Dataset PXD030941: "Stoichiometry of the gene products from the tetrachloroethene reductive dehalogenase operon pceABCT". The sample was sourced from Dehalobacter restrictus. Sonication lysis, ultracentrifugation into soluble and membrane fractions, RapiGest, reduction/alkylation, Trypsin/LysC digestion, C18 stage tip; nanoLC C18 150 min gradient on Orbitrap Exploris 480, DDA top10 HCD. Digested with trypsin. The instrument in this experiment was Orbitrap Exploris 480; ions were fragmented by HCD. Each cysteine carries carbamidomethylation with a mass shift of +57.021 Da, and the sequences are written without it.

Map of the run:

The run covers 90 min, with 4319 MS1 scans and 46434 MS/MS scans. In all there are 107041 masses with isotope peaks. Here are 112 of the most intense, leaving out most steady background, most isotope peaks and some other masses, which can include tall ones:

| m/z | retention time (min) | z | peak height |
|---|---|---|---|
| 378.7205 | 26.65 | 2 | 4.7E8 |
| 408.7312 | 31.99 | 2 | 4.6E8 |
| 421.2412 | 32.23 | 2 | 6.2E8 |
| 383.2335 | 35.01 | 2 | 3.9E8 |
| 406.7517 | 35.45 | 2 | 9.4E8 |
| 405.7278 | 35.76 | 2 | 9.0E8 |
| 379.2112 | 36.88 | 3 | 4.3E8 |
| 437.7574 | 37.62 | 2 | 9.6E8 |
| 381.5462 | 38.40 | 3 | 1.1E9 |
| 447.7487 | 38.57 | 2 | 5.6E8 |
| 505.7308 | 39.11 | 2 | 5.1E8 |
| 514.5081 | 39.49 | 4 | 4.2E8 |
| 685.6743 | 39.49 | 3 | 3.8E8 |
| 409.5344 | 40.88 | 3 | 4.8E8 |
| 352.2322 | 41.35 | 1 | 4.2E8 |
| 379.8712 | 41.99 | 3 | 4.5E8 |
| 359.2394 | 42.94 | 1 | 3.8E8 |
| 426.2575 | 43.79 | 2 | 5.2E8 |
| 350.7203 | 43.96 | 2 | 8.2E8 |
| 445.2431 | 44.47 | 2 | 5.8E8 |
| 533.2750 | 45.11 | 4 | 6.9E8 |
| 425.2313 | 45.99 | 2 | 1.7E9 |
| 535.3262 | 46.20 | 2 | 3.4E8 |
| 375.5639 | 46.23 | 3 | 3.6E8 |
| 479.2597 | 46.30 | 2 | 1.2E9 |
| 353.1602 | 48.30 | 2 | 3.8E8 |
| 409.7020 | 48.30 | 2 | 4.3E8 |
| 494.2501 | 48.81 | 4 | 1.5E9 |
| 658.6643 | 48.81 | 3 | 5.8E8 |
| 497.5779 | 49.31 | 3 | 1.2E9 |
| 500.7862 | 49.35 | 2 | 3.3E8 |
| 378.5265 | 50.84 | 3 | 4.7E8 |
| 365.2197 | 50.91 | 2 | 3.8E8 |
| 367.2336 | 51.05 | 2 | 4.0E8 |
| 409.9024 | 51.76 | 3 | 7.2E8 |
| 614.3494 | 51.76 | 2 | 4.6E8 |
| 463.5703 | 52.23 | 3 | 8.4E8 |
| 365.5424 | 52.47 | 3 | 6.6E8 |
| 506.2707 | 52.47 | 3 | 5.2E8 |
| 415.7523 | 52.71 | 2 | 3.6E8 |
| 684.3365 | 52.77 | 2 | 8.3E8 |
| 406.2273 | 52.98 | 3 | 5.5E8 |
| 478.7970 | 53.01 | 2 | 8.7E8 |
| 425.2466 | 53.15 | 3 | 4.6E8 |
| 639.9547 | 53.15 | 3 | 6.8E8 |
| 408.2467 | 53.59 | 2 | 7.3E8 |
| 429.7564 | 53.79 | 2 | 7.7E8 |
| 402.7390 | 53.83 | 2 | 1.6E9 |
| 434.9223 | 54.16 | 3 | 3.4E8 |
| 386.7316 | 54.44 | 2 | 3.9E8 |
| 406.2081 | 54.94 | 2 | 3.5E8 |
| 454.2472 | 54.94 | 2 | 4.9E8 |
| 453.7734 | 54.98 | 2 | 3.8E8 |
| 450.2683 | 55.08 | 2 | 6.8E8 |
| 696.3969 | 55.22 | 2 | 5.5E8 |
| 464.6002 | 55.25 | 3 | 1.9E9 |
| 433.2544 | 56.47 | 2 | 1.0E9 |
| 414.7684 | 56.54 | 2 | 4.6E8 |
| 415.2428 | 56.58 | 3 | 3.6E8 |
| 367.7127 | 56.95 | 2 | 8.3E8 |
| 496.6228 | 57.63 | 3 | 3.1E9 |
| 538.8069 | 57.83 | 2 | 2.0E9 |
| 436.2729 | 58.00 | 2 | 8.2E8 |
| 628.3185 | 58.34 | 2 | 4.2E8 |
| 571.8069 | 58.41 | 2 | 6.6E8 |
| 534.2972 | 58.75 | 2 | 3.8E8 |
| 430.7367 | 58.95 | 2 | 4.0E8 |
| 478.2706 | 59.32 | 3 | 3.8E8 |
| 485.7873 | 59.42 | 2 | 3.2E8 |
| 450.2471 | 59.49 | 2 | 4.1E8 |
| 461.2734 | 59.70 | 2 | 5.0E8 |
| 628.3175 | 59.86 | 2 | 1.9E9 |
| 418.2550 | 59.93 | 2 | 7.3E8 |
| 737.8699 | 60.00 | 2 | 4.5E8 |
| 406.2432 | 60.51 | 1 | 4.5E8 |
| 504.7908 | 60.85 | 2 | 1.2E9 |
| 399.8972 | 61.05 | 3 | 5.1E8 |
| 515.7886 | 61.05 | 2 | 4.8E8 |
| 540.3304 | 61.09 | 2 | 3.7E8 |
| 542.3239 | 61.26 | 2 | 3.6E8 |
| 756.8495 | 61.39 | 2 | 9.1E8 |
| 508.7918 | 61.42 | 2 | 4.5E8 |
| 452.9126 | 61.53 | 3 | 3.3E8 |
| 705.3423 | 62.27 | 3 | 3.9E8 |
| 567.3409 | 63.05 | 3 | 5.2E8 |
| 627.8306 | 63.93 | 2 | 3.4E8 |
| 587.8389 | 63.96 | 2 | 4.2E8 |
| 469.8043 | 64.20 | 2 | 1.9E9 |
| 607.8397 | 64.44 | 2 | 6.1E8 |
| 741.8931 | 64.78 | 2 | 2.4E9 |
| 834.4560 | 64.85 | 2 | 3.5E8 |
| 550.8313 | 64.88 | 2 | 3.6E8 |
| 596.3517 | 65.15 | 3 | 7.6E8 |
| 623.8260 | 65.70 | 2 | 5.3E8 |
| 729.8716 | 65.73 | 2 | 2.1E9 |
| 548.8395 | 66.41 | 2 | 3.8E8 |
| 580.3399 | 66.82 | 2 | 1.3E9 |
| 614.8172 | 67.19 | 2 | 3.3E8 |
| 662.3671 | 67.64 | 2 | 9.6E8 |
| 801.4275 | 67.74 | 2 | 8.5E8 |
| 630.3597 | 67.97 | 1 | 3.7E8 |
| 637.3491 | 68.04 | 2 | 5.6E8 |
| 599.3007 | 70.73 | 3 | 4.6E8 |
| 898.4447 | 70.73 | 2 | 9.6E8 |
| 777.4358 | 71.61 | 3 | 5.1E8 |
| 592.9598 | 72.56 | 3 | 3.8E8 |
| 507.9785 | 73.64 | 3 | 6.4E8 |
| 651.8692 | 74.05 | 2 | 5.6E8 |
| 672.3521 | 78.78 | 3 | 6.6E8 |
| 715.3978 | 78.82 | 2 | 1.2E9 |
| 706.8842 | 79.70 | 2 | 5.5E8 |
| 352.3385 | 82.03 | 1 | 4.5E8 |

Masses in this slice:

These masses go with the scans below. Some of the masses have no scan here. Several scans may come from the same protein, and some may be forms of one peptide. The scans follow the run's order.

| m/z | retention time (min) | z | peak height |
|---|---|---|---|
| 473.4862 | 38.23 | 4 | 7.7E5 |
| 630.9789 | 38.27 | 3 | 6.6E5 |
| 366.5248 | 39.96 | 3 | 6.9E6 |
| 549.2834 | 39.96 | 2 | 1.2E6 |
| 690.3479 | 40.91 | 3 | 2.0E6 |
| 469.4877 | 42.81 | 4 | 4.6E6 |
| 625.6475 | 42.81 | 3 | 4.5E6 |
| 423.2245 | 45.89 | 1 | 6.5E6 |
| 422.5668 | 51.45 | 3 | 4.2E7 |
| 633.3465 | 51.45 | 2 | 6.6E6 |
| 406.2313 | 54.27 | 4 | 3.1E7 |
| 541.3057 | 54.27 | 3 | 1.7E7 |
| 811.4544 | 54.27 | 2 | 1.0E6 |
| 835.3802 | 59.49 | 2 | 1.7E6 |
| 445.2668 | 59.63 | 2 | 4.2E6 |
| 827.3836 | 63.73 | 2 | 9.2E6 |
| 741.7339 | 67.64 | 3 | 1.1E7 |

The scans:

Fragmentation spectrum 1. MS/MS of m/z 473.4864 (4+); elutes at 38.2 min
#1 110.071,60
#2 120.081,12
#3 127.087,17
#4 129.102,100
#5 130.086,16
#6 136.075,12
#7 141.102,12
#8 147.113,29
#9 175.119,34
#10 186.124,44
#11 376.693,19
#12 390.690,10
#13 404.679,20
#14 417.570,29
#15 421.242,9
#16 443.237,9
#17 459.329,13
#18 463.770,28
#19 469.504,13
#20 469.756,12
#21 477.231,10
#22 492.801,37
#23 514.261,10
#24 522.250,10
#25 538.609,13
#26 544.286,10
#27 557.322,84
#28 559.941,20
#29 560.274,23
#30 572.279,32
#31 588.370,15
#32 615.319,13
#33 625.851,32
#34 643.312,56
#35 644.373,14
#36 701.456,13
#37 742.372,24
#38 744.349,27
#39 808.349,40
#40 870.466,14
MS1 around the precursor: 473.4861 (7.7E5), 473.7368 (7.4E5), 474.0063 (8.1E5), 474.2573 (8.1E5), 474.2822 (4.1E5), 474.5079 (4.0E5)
Possible peptides: {"NVLREDEVKPSM[+15.9949]SQDK": "strong"}
Fragment matches: y1 +K (147.113) | y4 +SQD (477.231) | y7 +PSM[+15.9949] (808.349) | y7 2+ (404.679) | y13 3+ (522.250) | y14 3+ +L (559.941) | y1-H2O (129.102) | y1-NH3 (130.086) | y7-CH4SO (744.349) | a2 (186.124) | int. LRED (514.261) | y14 3+ isotope (560.274)

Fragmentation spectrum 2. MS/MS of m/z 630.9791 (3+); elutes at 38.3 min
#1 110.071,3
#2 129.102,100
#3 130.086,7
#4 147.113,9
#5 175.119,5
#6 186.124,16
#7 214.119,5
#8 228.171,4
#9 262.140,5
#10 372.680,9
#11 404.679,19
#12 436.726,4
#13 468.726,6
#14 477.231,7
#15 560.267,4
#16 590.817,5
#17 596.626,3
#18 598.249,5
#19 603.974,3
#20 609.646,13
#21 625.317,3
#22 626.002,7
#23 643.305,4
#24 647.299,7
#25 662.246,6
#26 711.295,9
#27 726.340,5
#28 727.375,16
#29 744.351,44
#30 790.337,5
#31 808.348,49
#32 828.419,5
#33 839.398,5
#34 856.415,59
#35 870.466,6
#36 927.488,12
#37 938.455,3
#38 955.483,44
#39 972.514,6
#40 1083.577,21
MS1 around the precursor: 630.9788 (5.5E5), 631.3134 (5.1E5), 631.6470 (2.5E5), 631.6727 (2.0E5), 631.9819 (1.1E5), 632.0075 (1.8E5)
Same neutral mass as scan 1, in a different charge state and at about the same time. Recurring here: that scan's y1, y4, y7 and y7 2+.
Possible peptides: {"NVLREDEVKPSM[+15.9949]SQDK": "very strong"}
Fragment matches: y1 +K (147.113) | y2 +D (262.140) | y4 +SQ (477.231) | y6 +SM[+15.9949] (711.295) | y7 +P (808.348) | y7 2+ (404.679) | y8 2+ +K (468.726) | b2 +NV (214.119) | b6 (727.375) | b7 +E (856.415) | b8 +V (955.483) | b9 +K (1083.577) | b10 2+ +P (590.817) | y1-H2O (129.102) | y1-NH3 (130.086) | y5-CH4SO (560.267) | y6-CH4SO (647.299) | y7-CH4SO (744.351) | y7-H2O (790.337) | y7-CH4SO 2+ (372.680) | y8-CH4SO 2+ (436.726) | b8-NH3 (938.455) | a2 (186.124) | a7 (828.419) | a8 (927.488) | prec-CH4SO 3+ (609.646) | int. VK (228.171) | int. PSM[+15.9949]SQD (662.246)

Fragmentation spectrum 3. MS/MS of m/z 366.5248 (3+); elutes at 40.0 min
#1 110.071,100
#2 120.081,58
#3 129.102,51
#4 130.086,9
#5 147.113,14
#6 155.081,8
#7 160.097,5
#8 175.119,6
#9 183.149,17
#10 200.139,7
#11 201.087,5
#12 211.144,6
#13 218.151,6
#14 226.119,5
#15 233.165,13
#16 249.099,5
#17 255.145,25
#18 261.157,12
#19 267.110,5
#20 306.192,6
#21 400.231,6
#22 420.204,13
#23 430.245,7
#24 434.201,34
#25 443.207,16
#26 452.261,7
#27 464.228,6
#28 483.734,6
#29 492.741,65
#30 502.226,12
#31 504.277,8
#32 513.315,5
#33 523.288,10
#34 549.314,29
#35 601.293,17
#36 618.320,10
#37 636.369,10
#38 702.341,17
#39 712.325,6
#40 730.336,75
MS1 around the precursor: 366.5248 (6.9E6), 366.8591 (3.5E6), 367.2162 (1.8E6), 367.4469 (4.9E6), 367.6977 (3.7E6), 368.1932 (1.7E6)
Possible peptides: {"LSREEVEHV": "very weak", "ISREEVEHV": "very weak"}
The sequence fits with Ile and with Leu.
Fragment matches under the best match: y2 +HV (255.145) | y8 2+ (492.741) | y8-H2O 2+ (483.734) | int. SREE (502.226) | immonium H (110.071)

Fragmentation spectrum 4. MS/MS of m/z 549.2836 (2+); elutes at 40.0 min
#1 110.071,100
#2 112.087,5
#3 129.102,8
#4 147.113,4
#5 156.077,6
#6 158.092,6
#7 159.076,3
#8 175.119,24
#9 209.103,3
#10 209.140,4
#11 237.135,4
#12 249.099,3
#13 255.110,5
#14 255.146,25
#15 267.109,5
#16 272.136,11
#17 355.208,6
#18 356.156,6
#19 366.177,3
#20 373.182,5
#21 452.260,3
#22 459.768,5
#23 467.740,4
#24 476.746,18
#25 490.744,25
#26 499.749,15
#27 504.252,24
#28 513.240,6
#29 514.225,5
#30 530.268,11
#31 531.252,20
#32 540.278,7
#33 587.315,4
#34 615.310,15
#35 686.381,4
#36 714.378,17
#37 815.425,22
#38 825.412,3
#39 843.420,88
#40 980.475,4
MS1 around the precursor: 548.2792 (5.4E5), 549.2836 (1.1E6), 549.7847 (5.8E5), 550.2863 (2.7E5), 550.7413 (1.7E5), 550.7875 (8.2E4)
Possible peptides: {"LSREEVEHV": "moderate", "ISREEVEHV": "very weak"}
The sequence fits with Ile and with Leu.
Fragment matches under the best match: y2 +HV (255.146) | b5 (615.310) | b6 +V (714.378) | b7 +E (843.420) | b8 +H (980.475) | b8 2+ (490.744) | y2-H2O (237.135) | y3-H2O (366.177) | b7-H2O (825.412) | a5 (587.315) | a6 (686.381) | a7 (815.425) | prec-H2O 2+ (540.278) | int. EH-H2O (249.099) | int. EH (267.109) | int. SRE (373.182) | immonium H (110.071) | immonium R-NH3 (112.087)

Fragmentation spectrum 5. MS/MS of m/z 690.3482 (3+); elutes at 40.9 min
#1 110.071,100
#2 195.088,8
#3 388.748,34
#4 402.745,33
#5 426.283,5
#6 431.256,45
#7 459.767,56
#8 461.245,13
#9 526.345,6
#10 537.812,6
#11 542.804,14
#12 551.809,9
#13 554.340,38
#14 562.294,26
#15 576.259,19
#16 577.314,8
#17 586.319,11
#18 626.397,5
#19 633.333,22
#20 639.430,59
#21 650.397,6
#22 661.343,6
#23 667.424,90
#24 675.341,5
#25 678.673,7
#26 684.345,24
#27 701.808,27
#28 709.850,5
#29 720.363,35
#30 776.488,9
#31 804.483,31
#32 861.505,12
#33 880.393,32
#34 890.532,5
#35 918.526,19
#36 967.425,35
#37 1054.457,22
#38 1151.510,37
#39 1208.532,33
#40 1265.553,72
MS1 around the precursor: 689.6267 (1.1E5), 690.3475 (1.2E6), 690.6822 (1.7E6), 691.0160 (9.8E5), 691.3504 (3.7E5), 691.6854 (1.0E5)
Possible peptides: unknown

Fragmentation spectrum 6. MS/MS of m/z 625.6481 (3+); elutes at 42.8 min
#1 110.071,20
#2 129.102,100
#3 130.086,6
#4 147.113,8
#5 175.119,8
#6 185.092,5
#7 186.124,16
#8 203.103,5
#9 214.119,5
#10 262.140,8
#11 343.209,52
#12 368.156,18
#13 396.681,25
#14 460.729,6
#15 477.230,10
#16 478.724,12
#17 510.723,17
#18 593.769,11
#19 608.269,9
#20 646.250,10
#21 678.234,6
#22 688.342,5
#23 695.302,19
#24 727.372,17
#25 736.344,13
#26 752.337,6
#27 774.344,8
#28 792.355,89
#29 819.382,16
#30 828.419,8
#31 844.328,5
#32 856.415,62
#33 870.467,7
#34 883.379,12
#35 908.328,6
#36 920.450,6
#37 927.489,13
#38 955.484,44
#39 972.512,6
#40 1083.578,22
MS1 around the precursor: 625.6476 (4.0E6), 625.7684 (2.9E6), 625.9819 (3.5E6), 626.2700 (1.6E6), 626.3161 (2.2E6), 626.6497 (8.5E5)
Relative to scan 2, this peptide measures about 15.99 Da lighter. The peaks in common include that scan's b2, b6, b7, b8, b9, y1, y2 and y4. Shifted by that mass, divided by the ion's charge: scan 2's y6 to 695.302, y7 to 792.355, y7 2+ to 396.681, y8 2+ to 460.729.
Possible peptides: {"NVLREDEVKPSMSQDK": "very strong"}
Fragment matches: y1 +K (147.113) | y2 +D (262.140) | y4 +SQ (477.230) | y5 +M (608.269) | y6 +S (695.302) | y7 +P (792.355) | y7 2+ (396.681) | y8 +K (920.450) | y8 2+ (460.729) | b2 +NV (214.119) | b6 (727.372) | b7 +E (856.415) | b8 +V (955.484) | b9 +K (1083.578) | y1-H2O (129.102) | y1-NH3 (130.086) | y7-H2O (774.344) | a2 (186.124) | a7 (828.419) | a8 (927.489) | int. PS (185.092) | int. PSMSQD (646.250)

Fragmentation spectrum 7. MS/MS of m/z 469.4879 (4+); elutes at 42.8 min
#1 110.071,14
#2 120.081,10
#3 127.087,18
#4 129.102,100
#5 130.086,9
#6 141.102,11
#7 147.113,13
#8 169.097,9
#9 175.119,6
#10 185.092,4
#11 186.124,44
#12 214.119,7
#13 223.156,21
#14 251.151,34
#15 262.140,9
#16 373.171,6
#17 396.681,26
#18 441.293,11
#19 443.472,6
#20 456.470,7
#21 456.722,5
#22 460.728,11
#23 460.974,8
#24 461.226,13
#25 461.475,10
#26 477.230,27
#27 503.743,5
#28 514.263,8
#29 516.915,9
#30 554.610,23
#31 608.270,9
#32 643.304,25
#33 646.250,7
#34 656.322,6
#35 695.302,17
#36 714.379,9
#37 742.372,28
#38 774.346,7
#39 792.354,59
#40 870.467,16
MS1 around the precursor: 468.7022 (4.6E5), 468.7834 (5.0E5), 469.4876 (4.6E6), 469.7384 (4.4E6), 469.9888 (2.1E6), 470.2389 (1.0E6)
Same neutral mass as scan 6, in a different charge state and at about the same time. Shared peaks include scan 6's y1, y2, y4, y5, y6, y7, y7 2+ and y8 2+.
Possible peptides: {"NVLREDEVKPSMSQDK": "very strong"}
Fragment matches: y1 +K (147.113) | y2 +D (262.140) | y4 +SQ (477.230) | y5 +M (608.270) | y6 +S (695.302) | y7 +P (792.354) | y7 2+ (396.681) | y8 2+ +K (460.728) | y13 3+ (516.915) | y14 3+ +L (554.610) | b2 +NV (214.119) | y1-H2O (129.102) | y1-NH3 (130.086) | y3-NH3 (373.171) | y7-H2O (774.346) | a2 (186.124) | int. PS (185.092) | int. LRED (514.263) | int. PSMSQD (646.250)

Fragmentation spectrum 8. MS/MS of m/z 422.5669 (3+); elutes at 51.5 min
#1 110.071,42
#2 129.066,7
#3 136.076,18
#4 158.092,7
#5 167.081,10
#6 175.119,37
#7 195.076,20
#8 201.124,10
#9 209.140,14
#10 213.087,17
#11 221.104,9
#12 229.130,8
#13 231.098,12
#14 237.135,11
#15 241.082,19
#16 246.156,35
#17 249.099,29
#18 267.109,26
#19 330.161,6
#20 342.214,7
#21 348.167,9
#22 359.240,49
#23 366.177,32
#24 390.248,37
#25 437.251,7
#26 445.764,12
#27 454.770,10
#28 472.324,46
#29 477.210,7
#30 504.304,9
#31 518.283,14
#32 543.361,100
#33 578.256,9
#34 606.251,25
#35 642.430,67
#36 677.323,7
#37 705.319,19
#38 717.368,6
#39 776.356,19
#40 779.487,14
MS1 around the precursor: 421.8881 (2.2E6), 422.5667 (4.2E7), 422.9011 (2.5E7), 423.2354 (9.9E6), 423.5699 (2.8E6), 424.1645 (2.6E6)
Possible peptides: {"EEVEHVALLAR": "very strong"}
Fragment matches: y1 +R (175.119) | y2 +A (246.156) | y3 +L (359.240) | y4 +L (472.324) | y5 +A (543.361) | y6 +V (642.430) | y7 +H (779.487) | y7 2+ (390.248) | y8 2+ +E (454.770) | y9 2+ +V (504.304) | y1-NH3 (158.092) | y2-NH3 (229.130) | y3-NH3 (342.214) | y8-H2O 2+ (445.764) | b2-H2O (241.082) | b5-H2O (606.251) | b6-H2O (705.319) | b7-H2O (776.356) | a2 (231.098) | int. HV-CO (209.140) | int. HV (237.135) | int. EH-H2O (249.099) | int. EH (267.109) | int. VEH-H2O (348.167) | int. VEH (366.177) | immonium H (110.071)

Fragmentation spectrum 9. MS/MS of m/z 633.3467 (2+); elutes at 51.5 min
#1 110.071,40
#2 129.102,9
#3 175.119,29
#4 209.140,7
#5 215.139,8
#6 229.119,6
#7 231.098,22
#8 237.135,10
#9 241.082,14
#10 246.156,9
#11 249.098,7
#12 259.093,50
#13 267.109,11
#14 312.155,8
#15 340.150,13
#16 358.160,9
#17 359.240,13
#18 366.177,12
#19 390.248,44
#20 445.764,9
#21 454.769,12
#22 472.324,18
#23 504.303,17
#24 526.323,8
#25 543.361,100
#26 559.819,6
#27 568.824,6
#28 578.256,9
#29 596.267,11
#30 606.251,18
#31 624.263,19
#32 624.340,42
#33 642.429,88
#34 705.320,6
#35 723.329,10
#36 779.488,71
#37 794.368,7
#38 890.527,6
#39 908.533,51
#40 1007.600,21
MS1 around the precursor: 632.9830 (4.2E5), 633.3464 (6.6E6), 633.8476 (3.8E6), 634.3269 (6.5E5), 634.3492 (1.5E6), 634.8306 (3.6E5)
The same neutral mass as scan 8, in a different charge state and at about the same time. The peaks in common include scan 8's y3, y4, y5, y6, y7, y7 2+, y8 2+ and y9 2+.
Possible peptides: {"EEVEHVALLAR": "very strong"}
Fragment matches: y1 +R (175.119) | y2 +A (246.156) | y3 +L (359.240) | y4 +L (472.324) | y5 +A (543.361) | y6 +V (642.429) | y7 +H (779.488) | y7 2+ (390.248) | y8 +E (908.533) | y8 2+ (454.769) | y9 +V (1007.600) | y9 2+ (504.303) | y10 2+ +E (568.824) | b2 +EE (259.093) | b3 +V (358.160) | b5 +EH (624.263) | b6 +V (723.329) | b7 +A (794.368) | y8-H2O (890.527) | y8-H2O 2+ (445.764) | y10-H2O 2+ (559.819) | b2-H2O (241.082) | b3-H2O (340.150) | b5-H2O (606.251) | b6-H2O (705.320) | a2 (231.098) | a5 (596.267) | prec-H2O 2+ (624.340) | int. HV-CO (209.140) | int. EV (229.119) | int. HV (237.135) | int. EH-H2O (249.098) | int. EH (267.109) | int. VEH (366.177) | immonium H (110.071)

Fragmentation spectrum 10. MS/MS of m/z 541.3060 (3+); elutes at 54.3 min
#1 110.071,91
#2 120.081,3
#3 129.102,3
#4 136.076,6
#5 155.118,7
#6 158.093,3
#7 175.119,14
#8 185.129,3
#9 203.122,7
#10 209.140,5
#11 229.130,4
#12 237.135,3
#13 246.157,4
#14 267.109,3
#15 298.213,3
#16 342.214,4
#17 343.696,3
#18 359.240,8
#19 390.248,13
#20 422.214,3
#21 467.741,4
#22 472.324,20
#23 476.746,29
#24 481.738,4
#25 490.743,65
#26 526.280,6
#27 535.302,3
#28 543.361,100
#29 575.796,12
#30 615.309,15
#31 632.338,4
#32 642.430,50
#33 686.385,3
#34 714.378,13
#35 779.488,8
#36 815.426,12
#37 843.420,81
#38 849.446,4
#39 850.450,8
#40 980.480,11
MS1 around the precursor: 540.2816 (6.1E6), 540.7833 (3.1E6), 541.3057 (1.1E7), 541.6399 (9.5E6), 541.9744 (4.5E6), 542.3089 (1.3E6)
Relative to scan 8, the neutral mass is about 356.22 Da heavier. Shared peaks include that scan's y1, y2, y3, y4, y5, y6, y7 and y7 2+.
Possible peptides: {"LSREEVEHVALLAR": "very strong"}
Fragment matches: y1 +R (175.119) | y2 +A (246.157) | y3 +L (359.240) | y4 +L (472.324) | y5 +A (543.361) | y6 +V (642.430) | y7 +H (779.488) | y7 2+ (390.248) | b5 (615.309) | b6 +V (714.378) | b7 +E (843.420) | b7 2+ (422.214) | b8 +H (980.480) | b8 2+ (490.743) | b10 2+ +VA (575.796) | b11 2+ +L (632.338) | y1-NH3 (158.093) | y2-NH3 (229.130) | y3-NH3 (342.214) | b8-H2O 2+ (481.738) | a6 (686.385) | a7 (815.426) | prec-H2O 3+ (535.302) | int. AL (185.129) | int. HV-CO (209.140) | int. HV (237.135) | int. EH (267.109) | int. ALL (298.213) | immonium H (110.071)

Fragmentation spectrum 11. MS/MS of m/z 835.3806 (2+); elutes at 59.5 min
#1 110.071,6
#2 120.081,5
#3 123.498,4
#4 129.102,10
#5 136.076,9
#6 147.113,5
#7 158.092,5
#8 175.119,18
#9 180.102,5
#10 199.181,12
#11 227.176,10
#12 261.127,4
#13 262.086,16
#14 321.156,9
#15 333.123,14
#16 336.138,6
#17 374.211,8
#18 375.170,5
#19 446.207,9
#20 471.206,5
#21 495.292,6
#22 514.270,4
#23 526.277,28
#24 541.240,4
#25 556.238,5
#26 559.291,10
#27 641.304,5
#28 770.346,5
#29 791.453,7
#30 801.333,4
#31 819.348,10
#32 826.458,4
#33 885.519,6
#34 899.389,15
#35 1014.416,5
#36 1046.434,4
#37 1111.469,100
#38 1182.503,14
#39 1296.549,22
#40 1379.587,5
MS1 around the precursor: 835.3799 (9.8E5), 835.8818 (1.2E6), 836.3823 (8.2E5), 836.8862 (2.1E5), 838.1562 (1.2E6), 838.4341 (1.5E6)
Possible peptides: {"ILM[+15.9949]NAPDEEDGFFR": "very strong"}
Fragment matches: y1 +R (175.119) | y4 +GFF (526.277) | y5 +D (641.304) | y6 +E (770.346) | y7 +E (899.389) | y8 +D (1014.416) | y9 +P (1111.469) | y9 2+ (556.238) | y10 +A (1182.503) | y11 +N (1296.549) | b2 +IL (227.176) | b3 +M[+15.9949] (374.211) | b5 +NA (559.291) | y1-NH3 (158.092) | y12-CH4SO (1379.587) | b5-CH4SO (495.292) | a2 (199.181) | int. LM[+15.9949] (261.127) | int. M[+15.9949]N (262.086) | int. M[+15.9949]NA (333.123) | int. LM[+15.9949]N (375.170) | int. LM[+15.9949]NA (446.207) | immonium F (120.081)

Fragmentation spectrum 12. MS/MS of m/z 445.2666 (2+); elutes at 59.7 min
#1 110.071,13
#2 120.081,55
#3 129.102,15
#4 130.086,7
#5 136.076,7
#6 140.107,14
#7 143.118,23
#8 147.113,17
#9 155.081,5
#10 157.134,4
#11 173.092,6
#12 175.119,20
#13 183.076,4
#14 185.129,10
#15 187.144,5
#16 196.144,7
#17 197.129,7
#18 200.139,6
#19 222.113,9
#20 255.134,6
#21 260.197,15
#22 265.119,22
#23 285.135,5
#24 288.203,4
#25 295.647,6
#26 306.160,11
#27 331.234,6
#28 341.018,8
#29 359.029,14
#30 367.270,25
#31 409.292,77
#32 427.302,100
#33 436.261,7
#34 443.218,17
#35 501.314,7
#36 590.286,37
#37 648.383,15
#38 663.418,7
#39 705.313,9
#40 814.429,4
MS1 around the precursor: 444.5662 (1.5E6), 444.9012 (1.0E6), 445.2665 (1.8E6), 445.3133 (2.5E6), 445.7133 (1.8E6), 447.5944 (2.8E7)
Possible peptides: {"QLFNVLR": "moderate"}
Fragment matches: y1 +R (175.119) | y2 +L (288.203) | y4 +NV (501.314) | y5 +F (648.383) | prec-H2O 2+ (436.261) | immonium F (120.081)

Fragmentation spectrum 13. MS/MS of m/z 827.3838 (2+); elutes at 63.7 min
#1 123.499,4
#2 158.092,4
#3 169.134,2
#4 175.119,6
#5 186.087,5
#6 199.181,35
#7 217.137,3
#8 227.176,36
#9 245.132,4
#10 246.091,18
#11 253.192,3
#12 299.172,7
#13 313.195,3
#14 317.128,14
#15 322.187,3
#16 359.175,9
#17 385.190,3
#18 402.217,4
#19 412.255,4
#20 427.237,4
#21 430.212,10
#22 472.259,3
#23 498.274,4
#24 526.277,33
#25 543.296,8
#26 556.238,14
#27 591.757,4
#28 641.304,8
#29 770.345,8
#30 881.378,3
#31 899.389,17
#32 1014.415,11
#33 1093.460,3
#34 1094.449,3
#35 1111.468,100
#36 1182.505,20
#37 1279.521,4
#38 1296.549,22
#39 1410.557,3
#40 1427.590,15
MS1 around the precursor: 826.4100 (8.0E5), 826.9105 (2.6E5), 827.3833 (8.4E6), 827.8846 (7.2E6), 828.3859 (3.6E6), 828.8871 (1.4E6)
Relative to scan 11, this peptide measures about 15.99 Da lighter. Recurring here: that scan's y5, y6, y7, y8, y9, y9 2+, y10 and y11. Moved by the same mass: that scan's b5 to 543.296.
Possible peptides: {"ILMNAPDEEDGFFR": "very strong"}
Fragment matches: y1 +R (175.119) | y2 +F (322.187) | y4 +GF (526.277) | y5 +D (641.304) | y6 +E (770.345) | y7 +E (899.389) | y8 +D (1014.415) | y9 +P (1111.468) | y9 2+ (556.238) | y10 +A (1182.505) | y10 2+ (591.757) | y11 +N (1296.549) | y12 +M (1427.590) | b2 +IL (227.176) | b4 +MN (472.259) | b5 +A (543.296) | y1-NH3 (158.092) | y7-H2O (881.378) | y9-H2O (1093.460) | y9-NH3 (1094.449) | y11-NH3 (1279.521) | y12-NH3 (1410.557) | a2 (199.181) | int. NA (186.087) | int. LM-CO (217.137) | int. LM (245.132) | int. MN (246.091) | int. MNA (317.128) | int. LMN (359.175) | int. LMNA (430.212)

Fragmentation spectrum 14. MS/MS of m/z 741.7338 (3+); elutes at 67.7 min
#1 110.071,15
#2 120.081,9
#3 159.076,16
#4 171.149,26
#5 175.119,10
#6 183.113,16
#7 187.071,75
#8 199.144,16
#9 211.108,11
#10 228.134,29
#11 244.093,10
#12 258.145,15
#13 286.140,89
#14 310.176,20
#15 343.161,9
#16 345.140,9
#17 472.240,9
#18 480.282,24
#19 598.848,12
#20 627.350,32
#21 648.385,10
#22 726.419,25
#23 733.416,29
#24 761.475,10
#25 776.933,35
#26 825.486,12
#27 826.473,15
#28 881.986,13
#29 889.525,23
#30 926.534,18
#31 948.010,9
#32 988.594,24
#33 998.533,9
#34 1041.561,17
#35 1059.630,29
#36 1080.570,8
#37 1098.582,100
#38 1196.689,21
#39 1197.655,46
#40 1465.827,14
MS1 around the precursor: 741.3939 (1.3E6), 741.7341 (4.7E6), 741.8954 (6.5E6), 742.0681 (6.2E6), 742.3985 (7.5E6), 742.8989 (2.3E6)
Possible peptides: {"LNTDQVSPTAHAVQLFNVLR": "very strong"}
Fragment matches: y1 +R (175.119) | y5 (648.385) | y7 +QL (889.525) | y8 +V (988.594) | y9 +A (1059.630) | y10 +H (1196.689) | y10 2+ (598.848) | y13 +PTA (1465.827) | y13 2+ (733.416) | y14 2+ +S (776.933) | y15 2+ +V (826.473) | y17 2+ +DQ (948.010) | y18 2+ +T (998.533) | b2 +LN (228.134) | y16-NH3 2+ (881.986) | b2-NH3 (211.108) | int. SPT (286.140) | int. DQV (343.161) | int. TDQ (345.140) | immonium H (110.071) | immonium F (120.081)

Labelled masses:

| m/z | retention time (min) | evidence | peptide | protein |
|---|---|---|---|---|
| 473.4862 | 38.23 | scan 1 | NVLREDEVKPSM[+15.9949]SQDK | gatC |
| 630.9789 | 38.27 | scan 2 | NVLREDEVKPSM[+15.9949]SQDK | gatC |
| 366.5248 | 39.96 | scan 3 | LSREEVEHV (only a guess) | gatC, if the peptide is right |
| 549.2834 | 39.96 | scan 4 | LSREEVEHV (I or L uncertain) | gatC |
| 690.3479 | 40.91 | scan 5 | no label | - |
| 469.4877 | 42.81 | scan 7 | NVLREDEVKPSMSQDK | gatC |
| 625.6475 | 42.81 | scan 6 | NVLREDEVKPSMSQDK | gatC |
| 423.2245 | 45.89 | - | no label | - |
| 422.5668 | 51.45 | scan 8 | EEVEHVALLAR | gatC |
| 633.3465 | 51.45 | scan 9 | EEVEHVALLAR | gatC |
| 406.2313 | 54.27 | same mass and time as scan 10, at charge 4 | LSREEVEHVALLAR | gatC |
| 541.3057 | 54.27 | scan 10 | LSREEVEHVALLAR | gatC |
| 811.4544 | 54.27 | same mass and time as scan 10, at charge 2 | LSREEVEHVALLAR | gatC |
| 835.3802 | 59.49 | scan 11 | ILM[+15.9949]NAPDEEDGFFR | gatC |
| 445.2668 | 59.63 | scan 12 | QLFNVLR (uncertain) | gatC, if the peptide is right |
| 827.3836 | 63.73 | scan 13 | ILMNAPDEEDGFFR | gatC |
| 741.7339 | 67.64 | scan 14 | LNTDQVSPTAHAVQLFNVLR | gatC |

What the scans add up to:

- Scans 1, 2, 4, 6, 7, 8, 9, 10, 11, 13 and 14: 6 peptides of Aspartyl/glutamyl-tRNA(Asn/Gln) amidotransferase subunit C (gatC, A0A857DL59). These scans cover residues 3-16 and 44-89 of its 94 residues. Scans 3 and 12 may belong here too.